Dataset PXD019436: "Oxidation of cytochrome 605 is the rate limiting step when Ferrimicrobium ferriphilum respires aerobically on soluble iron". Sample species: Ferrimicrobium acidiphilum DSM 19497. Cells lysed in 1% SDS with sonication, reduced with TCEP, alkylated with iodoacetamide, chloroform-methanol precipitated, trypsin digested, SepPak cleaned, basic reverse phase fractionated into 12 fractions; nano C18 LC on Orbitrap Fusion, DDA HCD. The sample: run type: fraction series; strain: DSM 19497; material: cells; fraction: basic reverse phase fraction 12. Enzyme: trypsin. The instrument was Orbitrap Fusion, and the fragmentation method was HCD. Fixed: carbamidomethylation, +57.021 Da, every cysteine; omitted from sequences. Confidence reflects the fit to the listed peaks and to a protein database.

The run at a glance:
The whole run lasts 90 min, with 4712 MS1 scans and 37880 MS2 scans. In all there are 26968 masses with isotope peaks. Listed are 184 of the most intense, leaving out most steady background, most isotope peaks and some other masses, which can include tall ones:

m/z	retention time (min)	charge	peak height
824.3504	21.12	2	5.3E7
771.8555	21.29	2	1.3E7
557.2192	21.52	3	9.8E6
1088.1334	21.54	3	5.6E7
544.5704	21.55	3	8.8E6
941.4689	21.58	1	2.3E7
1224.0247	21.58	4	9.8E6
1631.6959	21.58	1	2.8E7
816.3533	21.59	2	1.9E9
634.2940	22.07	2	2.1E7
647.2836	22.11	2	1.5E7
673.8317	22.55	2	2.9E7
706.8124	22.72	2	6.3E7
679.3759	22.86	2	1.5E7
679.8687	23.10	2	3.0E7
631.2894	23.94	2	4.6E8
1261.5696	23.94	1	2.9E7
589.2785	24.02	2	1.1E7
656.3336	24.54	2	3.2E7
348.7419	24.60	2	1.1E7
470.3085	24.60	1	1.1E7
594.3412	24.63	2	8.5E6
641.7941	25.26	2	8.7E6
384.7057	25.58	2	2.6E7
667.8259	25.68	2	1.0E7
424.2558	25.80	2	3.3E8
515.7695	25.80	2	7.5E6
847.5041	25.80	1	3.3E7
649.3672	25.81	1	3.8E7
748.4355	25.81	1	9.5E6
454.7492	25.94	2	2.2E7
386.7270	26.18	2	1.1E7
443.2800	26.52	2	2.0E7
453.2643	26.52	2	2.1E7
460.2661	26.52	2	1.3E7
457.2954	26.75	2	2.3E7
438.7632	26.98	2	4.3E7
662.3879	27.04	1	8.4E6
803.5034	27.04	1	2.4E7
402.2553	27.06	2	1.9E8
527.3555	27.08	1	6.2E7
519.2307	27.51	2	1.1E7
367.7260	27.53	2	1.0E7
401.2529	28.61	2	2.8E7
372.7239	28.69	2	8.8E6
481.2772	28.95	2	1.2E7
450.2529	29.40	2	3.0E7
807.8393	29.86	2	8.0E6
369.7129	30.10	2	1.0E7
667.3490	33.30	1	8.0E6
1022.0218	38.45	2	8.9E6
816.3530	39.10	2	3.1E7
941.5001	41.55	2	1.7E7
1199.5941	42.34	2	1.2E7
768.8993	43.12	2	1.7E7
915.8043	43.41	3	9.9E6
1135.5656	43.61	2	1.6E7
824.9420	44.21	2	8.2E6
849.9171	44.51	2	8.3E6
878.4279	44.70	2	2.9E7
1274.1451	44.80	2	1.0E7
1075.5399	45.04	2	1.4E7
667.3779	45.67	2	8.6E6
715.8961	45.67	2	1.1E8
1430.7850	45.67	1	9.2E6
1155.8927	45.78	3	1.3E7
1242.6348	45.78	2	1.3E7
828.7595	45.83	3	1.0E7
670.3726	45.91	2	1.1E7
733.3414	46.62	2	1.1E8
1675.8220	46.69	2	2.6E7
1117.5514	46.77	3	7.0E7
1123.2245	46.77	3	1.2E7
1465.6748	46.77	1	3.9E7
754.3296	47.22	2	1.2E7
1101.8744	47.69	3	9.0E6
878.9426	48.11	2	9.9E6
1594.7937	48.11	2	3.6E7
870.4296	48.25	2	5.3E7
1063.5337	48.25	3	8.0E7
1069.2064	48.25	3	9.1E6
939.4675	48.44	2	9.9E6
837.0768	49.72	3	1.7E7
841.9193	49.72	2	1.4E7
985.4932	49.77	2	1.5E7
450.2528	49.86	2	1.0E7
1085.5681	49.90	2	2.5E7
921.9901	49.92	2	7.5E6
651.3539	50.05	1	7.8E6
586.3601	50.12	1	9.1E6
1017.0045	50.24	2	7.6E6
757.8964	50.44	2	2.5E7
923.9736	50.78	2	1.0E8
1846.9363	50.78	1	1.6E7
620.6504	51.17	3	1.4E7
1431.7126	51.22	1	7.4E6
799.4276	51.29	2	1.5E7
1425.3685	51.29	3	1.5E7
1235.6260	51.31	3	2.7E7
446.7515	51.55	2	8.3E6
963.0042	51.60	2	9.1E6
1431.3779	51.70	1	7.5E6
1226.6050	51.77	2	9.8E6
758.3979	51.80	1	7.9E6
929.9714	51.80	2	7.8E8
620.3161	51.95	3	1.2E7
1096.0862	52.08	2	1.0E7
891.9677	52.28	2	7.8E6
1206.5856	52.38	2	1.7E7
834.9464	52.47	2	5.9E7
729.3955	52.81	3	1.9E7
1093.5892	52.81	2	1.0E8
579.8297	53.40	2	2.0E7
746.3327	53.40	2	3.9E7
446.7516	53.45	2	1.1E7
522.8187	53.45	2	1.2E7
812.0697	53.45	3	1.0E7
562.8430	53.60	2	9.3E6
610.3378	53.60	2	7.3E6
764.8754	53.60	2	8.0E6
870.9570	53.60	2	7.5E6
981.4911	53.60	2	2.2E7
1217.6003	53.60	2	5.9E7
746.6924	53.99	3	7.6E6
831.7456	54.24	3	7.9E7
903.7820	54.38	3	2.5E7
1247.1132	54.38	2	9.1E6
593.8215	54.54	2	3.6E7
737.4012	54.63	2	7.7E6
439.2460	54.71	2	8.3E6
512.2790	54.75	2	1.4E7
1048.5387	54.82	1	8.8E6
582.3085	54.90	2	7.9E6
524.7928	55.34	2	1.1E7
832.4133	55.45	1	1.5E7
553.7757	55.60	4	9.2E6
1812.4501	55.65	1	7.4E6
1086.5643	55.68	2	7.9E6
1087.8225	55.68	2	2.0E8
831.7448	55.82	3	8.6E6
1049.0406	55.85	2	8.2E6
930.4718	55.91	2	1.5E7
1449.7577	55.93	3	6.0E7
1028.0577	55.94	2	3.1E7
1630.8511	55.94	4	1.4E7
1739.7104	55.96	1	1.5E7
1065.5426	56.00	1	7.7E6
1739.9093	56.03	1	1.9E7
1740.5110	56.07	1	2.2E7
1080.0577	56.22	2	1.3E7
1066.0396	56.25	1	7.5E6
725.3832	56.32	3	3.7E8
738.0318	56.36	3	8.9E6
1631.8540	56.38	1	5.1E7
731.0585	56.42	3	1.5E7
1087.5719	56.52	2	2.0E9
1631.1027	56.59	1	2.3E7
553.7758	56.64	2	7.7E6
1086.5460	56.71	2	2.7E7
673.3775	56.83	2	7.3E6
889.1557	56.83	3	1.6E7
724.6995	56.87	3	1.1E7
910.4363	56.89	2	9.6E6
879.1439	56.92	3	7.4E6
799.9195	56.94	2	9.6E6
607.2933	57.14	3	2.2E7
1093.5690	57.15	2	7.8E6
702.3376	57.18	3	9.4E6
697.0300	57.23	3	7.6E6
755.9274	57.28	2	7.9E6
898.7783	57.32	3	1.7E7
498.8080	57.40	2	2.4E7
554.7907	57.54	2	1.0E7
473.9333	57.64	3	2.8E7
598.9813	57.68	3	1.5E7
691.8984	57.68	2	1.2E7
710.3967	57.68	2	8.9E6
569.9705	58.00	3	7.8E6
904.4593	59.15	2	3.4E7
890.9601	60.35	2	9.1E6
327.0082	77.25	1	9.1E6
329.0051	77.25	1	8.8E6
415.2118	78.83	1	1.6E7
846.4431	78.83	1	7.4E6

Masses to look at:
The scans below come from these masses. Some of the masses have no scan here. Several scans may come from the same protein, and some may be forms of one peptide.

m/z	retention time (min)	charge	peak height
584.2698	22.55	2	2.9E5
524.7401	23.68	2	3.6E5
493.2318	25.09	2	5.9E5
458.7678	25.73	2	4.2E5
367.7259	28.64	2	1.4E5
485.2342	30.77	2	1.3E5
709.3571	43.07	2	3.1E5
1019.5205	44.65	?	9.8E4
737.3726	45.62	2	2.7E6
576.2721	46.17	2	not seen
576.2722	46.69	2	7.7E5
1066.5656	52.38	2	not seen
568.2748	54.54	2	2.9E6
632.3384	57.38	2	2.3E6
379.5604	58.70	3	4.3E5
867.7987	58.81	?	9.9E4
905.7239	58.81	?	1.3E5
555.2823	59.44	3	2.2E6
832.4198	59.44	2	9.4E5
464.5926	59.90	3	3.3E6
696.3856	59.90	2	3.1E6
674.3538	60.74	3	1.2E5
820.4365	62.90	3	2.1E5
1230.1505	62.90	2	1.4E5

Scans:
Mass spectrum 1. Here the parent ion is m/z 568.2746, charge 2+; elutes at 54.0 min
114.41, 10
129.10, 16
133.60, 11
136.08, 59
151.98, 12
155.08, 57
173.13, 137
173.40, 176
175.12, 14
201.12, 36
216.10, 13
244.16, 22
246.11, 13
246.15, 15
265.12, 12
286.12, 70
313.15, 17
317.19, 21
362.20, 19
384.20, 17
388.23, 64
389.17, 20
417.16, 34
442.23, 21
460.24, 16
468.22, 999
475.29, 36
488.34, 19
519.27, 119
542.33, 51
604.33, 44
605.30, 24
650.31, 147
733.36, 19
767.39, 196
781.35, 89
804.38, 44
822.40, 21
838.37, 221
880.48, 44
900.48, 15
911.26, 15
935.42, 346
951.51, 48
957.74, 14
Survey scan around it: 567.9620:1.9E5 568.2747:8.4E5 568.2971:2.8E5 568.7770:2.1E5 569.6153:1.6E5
Assignments:
468.22,y9++
935.42,y9
838.37,y8
650.31,y6
173.13,a2
519.27,y5
781.35,y7
286.12,internal PGM
388.23,y4
155.08,internal PG
201.12,b2
417.16,internal PGMM
317.19,y3
246.15,y2
175.12,y1
Putative IDs:
1. SLPGMMMAAAR (confidence 0.99)
Protein: Dihydroxy-acid dehydratase (ilvD, A0A0D8FWM1)
Likely also present: SGTLTYQALYELSQK/3 at m/z 567.96, with b3 246.11, y3 362.20, b5 460.24, y4 475.29, y5 604.33, y6 767.39, b8 822.40, y7 880.48, y8 951.51

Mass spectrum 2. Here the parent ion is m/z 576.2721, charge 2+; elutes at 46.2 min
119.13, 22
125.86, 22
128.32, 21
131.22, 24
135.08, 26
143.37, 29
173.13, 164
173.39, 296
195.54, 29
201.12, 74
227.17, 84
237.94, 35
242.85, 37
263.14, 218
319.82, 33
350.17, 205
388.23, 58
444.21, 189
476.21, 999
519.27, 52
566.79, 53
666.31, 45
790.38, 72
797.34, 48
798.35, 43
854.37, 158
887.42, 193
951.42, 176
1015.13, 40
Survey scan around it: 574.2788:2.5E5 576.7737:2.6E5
Compared with scan 1, the neutral mass is about 16.00 Da heavier. Shared peaks include that scan's b2, y4 and y5. Moved by the same mass, divided by the ion's charge: scan 1's y6 to 666.31, y7 to 797.34, y8 to 854.37, y9 to 951.42, y9++ to 476.21.
Assignments:
476.21,y9++
887.42,y9-CH4SO
444.21,y9-CH4SO++
951.42,y9
173.13,a2
854.37,y8
201.12,b2
388.23,y4
519.27,y5
797.34,y7
666.31,y6
Putative IDs:
1. SLPGMM(ox)MAAAR (confidence 0.95)
Protein: Dihydroxy-acid dehydratase (ilvD, A0A0D8FWM1)

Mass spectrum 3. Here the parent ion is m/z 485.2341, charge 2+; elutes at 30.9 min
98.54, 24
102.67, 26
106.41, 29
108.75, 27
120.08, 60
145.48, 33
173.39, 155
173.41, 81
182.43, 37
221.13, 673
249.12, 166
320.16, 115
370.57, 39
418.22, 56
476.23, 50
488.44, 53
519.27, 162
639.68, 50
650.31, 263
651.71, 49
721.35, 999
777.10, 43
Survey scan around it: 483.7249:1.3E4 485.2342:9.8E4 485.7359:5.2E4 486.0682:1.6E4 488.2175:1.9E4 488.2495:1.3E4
Assignments:
721.35,y6
221.13,a2
650.31,y5
249.12,b2
519.27,y4
320.16,b3
120.08,imm F
418.22,y3
476.23,prec-H2O++
Putative IDs:
1. TFAMTGWR (confidence 0.99)
Protein: Aminotransferase (FEAC_05990, A0A0D8FWK7)

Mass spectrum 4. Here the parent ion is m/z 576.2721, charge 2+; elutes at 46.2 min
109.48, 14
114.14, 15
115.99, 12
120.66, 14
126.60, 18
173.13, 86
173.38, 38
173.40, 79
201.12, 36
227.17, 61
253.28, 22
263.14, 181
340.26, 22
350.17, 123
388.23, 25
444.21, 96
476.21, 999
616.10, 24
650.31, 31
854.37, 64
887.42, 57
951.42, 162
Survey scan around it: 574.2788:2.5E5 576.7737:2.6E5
The same precursor as scan 2 and at about the same time. A modification may sit on another residue here, which would move the fragments between the two sites. Recurring here: scan 2's b2, y4, y8, y9 and y9++.
Assignments:
476.21,y9++
951.42,y9
444.21,y9-CH4SO++
173.13,a2
854.37,y8
887.42,y9-CH4SO
201.12,b2
650.31,y6
388.23,y4
Putative IDs:
1. SLPGM(ox)MMAAAR (confidence 0.80)
2. SLPGMM(ox)MAAAR (confidence 0.05)
3. something else (confidence 0.15)
Protein: Dihydroxy-acid dehydratase (ilvD, A0A0D8FWM1)

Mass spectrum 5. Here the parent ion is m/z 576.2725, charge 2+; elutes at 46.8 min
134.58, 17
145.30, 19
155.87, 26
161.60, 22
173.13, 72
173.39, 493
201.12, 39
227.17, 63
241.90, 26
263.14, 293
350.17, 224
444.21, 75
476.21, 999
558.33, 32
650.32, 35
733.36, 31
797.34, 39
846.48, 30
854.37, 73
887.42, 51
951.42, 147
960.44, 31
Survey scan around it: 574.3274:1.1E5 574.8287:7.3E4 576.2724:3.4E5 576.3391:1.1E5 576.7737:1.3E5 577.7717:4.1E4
The same precursor as scan 2. A modification may sit on another residue here, which would move the fragments between the two sites. Shared peaks include scan 2's b2, y7, y8, y9 and y9++.
Assignments:
476.21,y9++
951.42,y9
444.21,y9-CH4SO++
854.37,y8
173.13,a2
887.42,y9-CH4SO
201.12,b2
797.34,y7
650.32,y6
Putative IDs:
1. SLPGM(ox)MMAAAR (confidence 0.75)
2. SLPGMM(ox)MAAAR (confidence 0.10)
3. SLPGMMM(ox)AAAR (confidence 0.05)
Protein: Dihydroxy-acid dehydratase (ilvD, A0A0D8FWM1)

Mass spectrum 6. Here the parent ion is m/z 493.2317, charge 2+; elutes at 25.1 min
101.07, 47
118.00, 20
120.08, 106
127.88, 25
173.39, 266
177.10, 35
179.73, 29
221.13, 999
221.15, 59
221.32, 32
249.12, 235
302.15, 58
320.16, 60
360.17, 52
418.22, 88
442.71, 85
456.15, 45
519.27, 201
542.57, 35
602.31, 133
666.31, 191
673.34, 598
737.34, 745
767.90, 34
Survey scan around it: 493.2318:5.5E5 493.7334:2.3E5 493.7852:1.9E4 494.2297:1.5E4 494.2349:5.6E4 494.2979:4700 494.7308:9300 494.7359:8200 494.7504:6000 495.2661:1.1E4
Compared with scan 3, this peptide measures about 16.00 Da heavier. Shared peaks include that scan's b2, b3, y3 and y4. Moved by the same mass: that scan's y5 to 666.31, y6 to 737.34.
Assignments:
221.13,a2
737.34,y6
673.34,y6-CH4SO
249.12,b2
519.27,y4
666.31,y5
602.31,y5-CH4SO
120.08,imm F
418.22,y3
442.71,y7++
320.16,b3
302.15,b3-H2O
360.17,y6-H2O++
Putative IDs:
1. TFAM(ox)TGWR (confidence 0.99)
Protein: Aminotransferase (FEAC_05990, A0A0D8FWK7)

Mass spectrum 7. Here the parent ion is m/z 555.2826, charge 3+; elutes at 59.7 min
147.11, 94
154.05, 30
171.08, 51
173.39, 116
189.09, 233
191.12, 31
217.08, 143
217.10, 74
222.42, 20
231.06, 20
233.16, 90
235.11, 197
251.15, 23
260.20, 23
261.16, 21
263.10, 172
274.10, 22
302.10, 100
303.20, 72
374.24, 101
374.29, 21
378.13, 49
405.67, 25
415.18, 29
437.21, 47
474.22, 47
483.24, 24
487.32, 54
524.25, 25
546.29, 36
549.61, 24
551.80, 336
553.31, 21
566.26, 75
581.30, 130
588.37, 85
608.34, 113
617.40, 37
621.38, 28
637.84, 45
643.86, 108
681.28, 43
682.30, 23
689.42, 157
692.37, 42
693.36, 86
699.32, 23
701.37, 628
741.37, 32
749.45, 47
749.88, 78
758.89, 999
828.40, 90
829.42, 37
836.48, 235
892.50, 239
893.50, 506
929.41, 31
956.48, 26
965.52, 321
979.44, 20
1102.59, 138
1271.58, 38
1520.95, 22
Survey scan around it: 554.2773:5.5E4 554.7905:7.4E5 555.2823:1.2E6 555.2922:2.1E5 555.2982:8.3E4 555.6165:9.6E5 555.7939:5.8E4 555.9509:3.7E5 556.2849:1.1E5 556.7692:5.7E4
Assignments:
758.89,y14++
701.37,y13++
551.80,y10++
965.52,y9
836.48,y8
235.11,a2
263.10,b2
689.42,y7
1102.59,y10
608.34,y11++
643.86,y12++
374.24,y4
302.10,internal DDA
147.11,y1
588.37,y6
749.88,y14-H2O++
303.20,y3
487.32,y5
378.13,b3
437.21,internal DALH
692.37,y13-H2O++
415.18,internal DDAL
405.67,b7-H2O++
549.61,prec-NH3+++
251.15,internal LH
231.06,internal DD
Putative IDs:
1. FDDALHEFTTIAGVK (confidence 0.99)
Protein: DNA-directed RNA polymerase subunit alpha (rpoA, A0A0D8FWV2)

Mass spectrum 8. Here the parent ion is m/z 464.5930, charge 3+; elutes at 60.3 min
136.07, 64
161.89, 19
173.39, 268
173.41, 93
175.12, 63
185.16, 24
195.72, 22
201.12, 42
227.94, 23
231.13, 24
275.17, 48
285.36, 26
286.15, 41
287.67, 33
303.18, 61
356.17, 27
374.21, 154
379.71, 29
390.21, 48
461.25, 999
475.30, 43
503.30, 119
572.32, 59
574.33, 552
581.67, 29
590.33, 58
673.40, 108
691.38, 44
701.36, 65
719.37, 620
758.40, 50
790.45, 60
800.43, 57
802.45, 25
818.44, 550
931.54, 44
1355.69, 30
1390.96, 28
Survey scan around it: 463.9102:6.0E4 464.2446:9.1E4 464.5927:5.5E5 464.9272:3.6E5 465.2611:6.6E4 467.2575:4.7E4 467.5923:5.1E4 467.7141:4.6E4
Assignments:
461.25,y4
719.37,b7
574.33,y5
818.44,b8
374.21,y3
503.30,b5
673.40,y6
701.36,b7-H2O
175.12,y1
303.18,y2
790.45,a8
572.32,b6-H2O
590.33,b6
800.43,b8-H2O
390.21,b4
691.38,a7
475.30,a5
201.12,internal LS
286.15,y2-NH3
287.67,y5++
802.45,y7
231.13,y4++
Putative IDs:
1. KGGFLSEVISAQR (confidence 0.99)
Protein: Uncharacterized protein (FEAC_18280, A0A0D8FTL5)

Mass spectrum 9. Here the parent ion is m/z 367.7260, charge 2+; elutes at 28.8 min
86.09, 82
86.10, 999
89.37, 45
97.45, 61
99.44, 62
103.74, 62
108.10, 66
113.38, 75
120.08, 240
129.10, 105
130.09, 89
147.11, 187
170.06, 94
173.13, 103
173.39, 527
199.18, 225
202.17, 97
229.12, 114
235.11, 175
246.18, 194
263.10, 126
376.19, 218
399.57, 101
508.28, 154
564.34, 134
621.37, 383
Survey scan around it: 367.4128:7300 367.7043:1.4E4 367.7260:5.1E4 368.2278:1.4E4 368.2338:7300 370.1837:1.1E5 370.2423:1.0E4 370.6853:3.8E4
Assignments: no ion series assigned
Putative IDs: none found

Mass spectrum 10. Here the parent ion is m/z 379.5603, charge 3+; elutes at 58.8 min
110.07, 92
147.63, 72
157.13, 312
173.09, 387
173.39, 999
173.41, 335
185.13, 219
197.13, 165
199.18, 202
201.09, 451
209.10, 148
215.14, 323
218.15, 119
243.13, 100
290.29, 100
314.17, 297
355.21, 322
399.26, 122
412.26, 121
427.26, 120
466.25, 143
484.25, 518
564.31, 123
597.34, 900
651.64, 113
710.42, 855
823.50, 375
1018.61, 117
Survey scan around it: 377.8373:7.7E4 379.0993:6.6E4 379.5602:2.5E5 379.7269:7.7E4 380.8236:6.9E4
Assignments:
597.34,y5
710.42,y6
484.25,y4
201.09,internal AE
173.09,internal AE-CO
823.50,y7
215.14,internal EL-CO
355.21,y3
157.13,a2
314.17,b3
185.13,b2
209.10,internal HA
466.25,y4-H2O
399.26,a4
412.26,y7++
427.26,b4
218.15,y2
243.13,internal EL
110.07,imm H
Putative IDs:
1. LAELLLEHAK (confidence 0.99)
Protein: Aminotransferase (FEAC_05990, A0A0D8FWK7)

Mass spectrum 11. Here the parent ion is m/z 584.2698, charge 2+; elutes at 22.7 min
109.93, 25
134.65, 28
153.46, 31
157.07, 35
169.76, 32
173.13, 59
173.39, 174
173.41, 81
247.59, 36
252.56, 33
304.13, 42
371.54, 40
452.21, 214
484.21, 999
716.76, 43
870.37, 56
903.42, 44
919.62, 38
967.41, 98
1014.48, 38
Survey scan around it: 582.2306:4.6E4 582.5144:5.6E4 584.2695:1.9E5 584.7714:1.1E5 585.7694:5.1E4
Assignments:
484.21,y9++
452.21,y9-CH4SO++
967.41,y9
173.13,a2
870.37,y8
903.42,y9-CH4SO
Putative IDs:
1. SLPGMM(ox)M(ox)AAAR (confidence 0.20)
2. SLPGM(ox)M(ox)MAAAR (confidence 0.20)
3. SLPGM(ox)MM(ox)AAAR (confidence 0.15)
4. something else (confidence 0.45)
Protein: Dihydroxy-acid dehydratase (ilvD, A0A0D8FWM1), if the peptide is right

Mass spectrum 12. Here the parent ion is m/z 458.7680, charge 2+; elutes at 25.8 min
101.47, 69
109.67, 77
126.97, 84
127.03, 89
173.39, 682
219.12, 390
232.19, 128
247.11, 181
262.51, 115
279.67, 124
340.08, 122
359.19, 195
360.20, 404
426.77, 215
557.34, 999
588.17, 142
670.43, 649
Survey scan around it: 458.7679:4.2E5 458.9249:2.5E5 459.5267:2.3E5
Assignments:
557.34,y5
670.43,y6
360.20,b3
219.12,a2
426.77,prec-CH4SO++
247.11,b2
Putative IDs:
1. M(ox)VLPLATR (confidence 0.90)
Protein: Thymidylate synthase ThyX (thyX, A0A0D8FYU4)

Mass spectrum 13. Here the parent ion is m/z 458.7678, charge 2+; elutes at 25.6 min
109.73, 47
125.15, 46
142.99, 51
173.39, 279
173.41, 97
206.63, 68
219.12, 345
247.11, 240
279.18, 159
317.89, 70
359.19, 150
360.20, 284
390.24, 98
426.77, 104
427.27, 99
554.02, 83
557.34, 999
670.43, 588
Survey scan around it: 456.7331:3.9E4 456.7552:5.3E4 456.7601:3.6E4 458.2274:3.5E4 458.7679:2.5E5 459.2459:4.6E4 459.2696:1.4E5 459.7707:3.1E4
The same precursor as scan 12 and at about the same time. Recurring here: scan 12's b2, b3, y5 and y6.
Assignments:
557.34,y5
670.43,y6
219.12,a2
360.20,b3
247.11,b2
279.18,y5++
Putative IDs:
1. M(ox)VLPLATR (confidence 0.90)
Protein: Thymidylate synthase ThyX (thyX, A0A0D8FYU4)

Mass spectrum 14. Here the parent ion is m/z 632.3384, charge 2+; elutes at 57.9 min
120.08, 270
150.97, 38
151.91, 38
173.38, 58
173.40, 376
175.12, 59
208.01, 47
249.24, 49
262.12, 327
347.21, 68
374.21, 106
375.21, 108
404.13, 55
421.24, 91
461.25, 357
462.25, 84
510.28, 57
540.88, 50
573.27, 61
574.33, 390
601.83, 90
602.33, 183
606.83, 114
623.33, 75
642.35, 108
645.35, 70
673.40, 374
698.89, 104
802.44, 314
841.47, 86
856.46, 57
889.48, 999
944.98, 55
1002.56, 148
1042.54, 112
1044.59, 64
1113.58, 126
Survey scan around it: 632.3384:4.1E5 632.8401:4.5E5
Compared with scan 8, the neutral mass is about 128.09 Da lighter. Shared peaks include scan 8's y1, y3, y4, y5, y6 and y7. Moved by the same mass: scan 8's b4 to 262.12 (b3 here).
Assignments:
889.48,y8
574.33,y5
673.40,y6
461.25,y4
262.12,b3
802.44,y7
120.08,imm F
1002.56,y9
374.21,y3
623.33,prec-H2O++
573.27,b6-H2O
175.12,y1
Putative IDs:
1. GGFLSEVISAQR (confidence 0.99)
Protein: Uncharacterized protein (FEAC_18280, A0A0D8FTL5)

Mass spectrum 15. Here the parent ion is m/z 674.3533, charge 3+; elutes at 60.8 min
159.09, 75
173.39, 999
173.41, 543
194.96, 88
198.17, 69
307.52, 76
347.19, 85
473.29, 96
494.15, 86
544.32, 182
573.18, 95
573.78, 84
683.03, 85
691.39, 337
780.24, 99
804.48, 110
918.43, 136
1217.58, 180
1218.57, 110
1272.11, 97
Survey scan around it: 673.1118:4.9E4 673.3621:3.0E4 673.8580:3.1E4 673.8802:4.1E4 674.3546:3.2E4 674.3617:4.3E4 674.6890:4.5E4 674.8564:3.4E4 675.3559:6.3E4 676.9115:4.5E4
Assignments:
691.39,y6
544.32,y5
1217.58,b11
918.43,b8
804.48,y7
473.29,y4
573.78,b10++
Putative IDs:
1. VFDREEAALDAIFAGQIR (confidence 0.90)
Protein: Dihydroxy-acid dehydratase (ilvD, A0A0D8FWM1)

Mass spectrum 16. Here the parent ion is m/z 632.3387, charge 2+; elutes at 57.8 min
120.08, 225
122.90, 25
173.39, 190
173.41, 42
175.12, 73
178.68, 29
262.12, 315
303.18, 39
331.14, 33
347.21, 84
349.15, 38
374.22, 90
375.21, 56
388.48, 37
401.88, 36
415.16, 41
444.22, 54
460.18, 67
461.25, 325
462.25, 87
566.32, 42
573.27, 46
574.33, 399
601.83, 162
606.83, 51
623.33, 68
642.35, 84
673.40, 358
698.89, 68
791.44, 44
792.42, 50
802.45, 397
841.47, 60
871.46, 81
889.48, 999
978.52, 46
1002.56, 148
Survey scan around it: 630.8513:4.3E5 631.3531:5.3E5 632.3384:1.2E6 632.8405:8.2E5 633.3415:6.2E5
Same precursor as scan 14 and at about the same time. The peaks in common include that scan's y1, y3, y4, y5, y6, y7, y8 and y9.
Assignments:
889.48,y8
574.33,y5
802.45,y7
673.40,y6
461.25,y4
262.12,b3
120.08,imm F
1002.56,y9
374.22,y3
347.21,a4
871.46,y8-H2O
175.12,y1
623.33,prec-H2O++
375.21,b4
444.22,b5-H2O
573.27,b6-H2O
566.32,y10-H2O++
303.18,y2
Putative IDs:
1. GGFLSEVISAQR (confidence 0.99)
Protein: Uncharacterized protein (FEAC_18280, A0A0D8FTL5)

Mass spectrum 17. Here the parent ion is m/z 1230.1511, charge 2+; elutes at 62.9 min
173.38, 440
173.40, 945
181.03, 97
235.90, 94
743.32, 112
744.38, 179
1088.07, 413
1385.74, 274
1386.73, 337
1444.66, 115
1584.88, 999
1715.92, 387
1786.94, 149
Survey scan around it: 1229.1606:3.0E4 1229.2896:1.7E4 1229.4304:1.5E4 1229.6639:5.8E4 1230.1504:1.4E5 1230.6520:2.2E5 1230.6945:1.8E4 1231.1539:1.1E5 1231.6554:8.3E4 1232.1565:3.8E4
Assignments:
1584.88,y14
1715.92,y15
744.38,b7
1786.94,y16
Putative IDs:
1. IEETSLAMPATLIEIDLTTLER (confidence 0.60)
2. something else (confidence 0.40)
Protein: Protease 2 (ptrB, A0A0D8FYJ7), if the peptide is right

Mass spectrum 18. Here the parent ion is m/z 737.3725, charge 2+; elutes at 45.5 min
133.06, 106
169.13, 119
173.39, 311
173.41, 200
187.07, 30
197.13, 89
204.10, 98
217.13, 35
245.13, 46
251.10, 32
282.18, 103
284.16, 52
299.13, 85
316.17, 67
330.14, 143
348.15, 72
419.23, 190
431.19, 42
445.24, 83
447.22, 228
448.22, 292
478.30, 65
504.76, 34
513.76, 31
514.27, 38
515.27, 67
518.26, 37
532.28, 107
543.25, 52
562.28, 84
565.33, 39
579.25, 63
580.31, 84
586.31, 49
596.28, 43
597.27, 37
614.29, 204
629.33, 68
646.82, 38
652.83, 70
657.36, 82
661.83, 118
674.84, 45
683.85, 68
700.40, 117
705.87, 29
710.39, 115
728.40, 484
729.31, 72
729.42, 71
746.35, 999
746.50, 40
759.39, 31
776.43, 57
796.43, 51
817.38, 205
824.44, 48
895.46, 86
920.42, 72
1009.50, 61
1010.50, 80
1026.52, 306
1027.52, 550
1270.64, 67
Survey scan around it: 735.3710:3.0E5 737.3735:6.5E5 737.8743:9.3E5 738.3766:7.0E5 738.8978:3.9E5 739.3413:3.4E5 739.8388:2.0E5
Assignments: no ion series assigned
Putative IDs: no peptide assigned

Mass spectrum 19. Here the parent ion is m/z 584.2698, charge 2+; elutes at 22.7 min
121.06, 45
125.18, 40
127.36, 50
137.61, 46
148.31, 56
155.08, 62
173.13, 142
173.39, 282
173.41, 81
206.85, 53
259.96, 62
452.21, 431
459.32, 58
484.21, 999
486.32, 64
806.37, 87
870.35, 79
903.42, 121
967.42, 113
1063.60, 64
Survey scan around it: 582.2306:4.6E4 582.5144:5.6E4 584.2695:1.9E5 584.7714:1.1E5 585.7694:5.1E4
Assignments:
484.21,y9++
452.21,y9-CH4SO++
173.13,a2
903.42,y9-CH4SO
967.42,y9
870.35,y8
155.08,internal PG
Putative IDs:
1. SLPGMM(ox)M(ox)AAAR (confidence 0.20)
2. SLPGM(ox)M(ox)MAAAR (confidence 0.20)
3. SLPGM(ox)MM(ox)AAAR (confidence 0.15)
4. something else (confidence 0.45)
Protein: Dihydroxy-acid dehydratase (ilvD, A0A0D8FWM1), if the peptide is right

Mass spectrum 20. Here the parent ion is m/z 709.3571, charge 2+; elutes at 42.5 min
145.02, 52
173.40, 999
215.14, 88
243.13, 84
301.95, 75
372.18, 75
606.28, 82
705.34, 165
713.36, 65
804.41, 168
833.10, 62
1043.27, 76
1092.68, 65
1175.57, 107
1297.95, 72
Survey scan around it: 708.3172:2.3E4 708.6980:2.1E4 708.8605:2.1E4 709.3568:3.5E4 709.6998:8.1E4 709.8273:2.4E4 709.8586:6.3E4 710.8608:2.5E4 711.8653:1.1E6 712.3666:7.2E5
Assignments:
804.41,y8
705.34,y7
1175.57,y11
215.14,a2
243.13,b2
606.28,y6
372.18,b3
713.36,b6
Putative IDs:
1. IEEELVVTDDGAK (confidence 0.90)
Protein: Putative peptidase (FEAC_09800, A0A0D8FVF7)

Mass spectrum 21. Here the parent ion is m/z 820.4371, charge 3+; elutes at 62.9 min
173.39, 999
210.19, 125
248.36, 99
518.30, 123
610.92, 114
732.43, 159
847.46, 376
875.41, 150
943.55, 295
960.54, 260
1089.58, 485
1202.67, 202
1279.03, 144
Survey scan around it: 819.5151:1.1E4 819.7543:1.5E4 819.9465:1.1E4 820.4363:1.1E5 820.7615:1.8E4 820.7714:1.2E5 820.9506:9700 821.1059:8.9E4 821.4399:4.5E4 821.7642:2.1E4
Assignments:
1089.58,y9
847.46,y7
960.54,y8
1202.67,y10
732.43,y6
875.41,b8
518.30,y4
Putative IDs:
1. IEETSLAMPATLIEIDLTTLER (confidence 0.90)
Protein: Protease 2 (ptrB, A0A0D8FYJ7)

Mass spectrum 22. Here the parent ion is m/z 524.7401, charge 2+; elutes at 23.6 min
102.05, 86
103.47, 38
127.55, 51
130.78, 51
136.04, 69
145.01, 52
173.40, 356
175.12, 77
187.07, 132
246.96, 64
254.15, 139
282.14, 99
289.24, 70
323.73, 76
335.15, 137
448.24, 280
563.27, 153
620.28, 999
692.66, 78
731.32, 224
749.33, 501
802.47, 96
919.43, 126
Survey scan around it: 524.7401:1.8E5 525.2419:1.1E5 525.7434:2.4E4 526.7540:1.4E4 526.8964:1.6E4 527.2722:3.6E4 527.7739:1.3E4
Assignments:
620.28,y5
749.33,y6
448.24,y3
731.32,y6-H2O
335.15,y2
187.07,b2
919.43,y8
282.14,b3-H2O
102.05,a1
175.12,y1
Putative IDs:
1. EGLEGN(deam)LCR (confidence 0.98)
Protein: Carbon monoxide dehydrogenase small chain (coxS, A0A0D8FWN7)

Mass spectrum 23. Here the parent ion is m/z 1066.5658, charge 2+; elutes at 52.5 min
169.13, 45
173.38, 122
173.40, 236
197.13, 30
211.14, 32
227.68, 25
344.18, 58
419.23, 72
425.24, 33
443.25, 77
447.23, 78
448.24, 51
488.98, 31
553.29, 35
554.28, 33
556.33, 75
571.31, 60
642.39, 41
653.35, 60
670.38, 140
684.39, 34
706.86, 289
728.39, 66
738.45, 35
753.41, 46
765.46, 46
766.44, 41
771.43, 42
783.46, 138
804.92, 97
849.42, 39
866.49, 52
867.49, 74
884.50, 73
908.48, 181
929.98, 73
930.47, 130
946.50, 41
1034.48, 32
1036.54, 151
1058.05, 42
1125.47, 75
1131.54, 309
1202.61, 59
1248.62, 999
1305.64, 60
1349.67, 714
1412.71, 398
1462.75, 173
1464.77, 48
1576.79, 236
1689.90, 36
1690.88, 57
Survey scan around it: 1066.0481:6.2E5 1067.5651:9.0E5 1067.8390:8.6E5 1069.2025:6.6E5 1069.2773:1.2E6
Assignments:
1248.62,y11
1349.67,y12
1576.79,y14
908.48,y8
1462.75,y13
1036.54,y9
670.38,b6
783.46,b7
443.25,b4
556.33,b5
884.50,b8
653.35,b6-NH3
344.18,internal TEL
866.49,b8-H2O
1058.05,prec-NH3++
766.44,b7-NH3
642.39,a6
425.24,b4-H2O
Putative IDs:
1. LVTELNITPDQPSYLSSVR (confidence 0.90)
Protein: Receptor family ligand binding region (FEAC_17160, A0A0D8FU55)

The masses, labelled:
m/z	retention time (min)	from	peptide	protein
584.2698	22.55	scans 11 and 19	SLPGMM(ox)M(ox)AAAR (only a guess)	ilvD, if the peptide is right
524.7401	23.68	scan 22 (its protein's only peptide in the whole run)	EGLEGN(deam)LCR	coxS (rests on one peptide)
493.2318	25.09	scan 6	TFAM(ox)TGWR	Aminotransferase (A0A0D8FWK7)
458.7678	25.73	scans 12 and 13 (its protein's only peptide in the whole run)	M(ox)VLPLATR	thyX (rests on one peptide)
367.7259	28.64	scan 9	unknown	-
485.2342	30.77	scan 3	TFAMTGWR	Aminotransferase (A0A0D8FWK7)
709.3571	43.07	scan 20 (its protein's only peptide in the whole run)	IEEELVVTDDGAK	Putative peptidase (A0A0D8FVF7) (rests on one peptide)
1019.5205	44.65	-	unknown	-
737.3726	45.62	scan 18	unknown	-
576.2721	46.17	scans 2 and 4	SLPGMM(ox)MAAAR	ilvD
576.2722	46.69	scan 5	SLPGM(ox)MMAAAR (site uncertain)	ilvD
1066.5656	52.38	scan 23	LVTELNITPDQPSYLSSVR	Receptor family ligand binding region (A0A0D8FU55)
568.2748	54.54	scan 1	SLPGMMMAAAR	ilvD
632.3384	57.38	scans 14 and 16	GGFLSEVISAQR	Uncharacterized protein (A0A0D8FTL5)
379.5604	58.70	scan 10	LAELLLEHAK	Aminotransferase (A0A0D8FWK7)
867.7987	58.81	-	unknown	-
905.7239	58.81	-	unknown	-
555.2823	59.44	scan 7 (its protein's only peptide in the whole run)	FDDALHEFTTIAGVK	rpoA (rests on one peptide)
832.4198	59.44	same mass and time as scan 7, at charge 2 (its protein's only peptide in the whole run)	FDDALHEFTTIAGVK	rpoA (rests on one peptide)
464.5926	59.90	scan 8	KGGFLSEVISAQR	Uncharacterized protein (A0A0D8FTL5)
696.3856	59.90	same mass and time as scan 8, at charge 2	KGGFLSEVISAQR	Uncharacterized protein (A0A0D8FTL5)
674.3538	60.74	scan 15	VFDREEAALDAIFAGQIR	ilvD
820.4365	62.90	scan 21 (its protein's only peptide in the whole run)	IEETSLAMPATLIEIDLTTLER	ptrB (rests on one peptide)
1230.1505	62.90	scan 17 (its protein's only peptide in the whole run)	IEETSLAMPATLIEIDLTTLER (uncertain)	ptrB, if the peptide is right (rests on one peptide)

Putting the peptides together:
- Scans 1, 2, 4, 5 and 15: 2 peptides of Dihydroxy-acid dehydratase (ilvD, A0A0D8FWM1). These scans cover residues 130-140 and 413-430 of its 561 residues. Scans 11 and 19 may belong here too.
- Scans 3, 6 and 10: 2 peptides of Aminotransferase (FEAC_05990, A0A0D8FWK7). These scans cover residues 243-250 and 352-361 of its 401 residues.
- Scans 8, 14 and 16: 2 peptides of Uncharacterized protein (FEAC_18280, A0A0D8FTL5). These scans cover residues 50-62 of its 128 residues.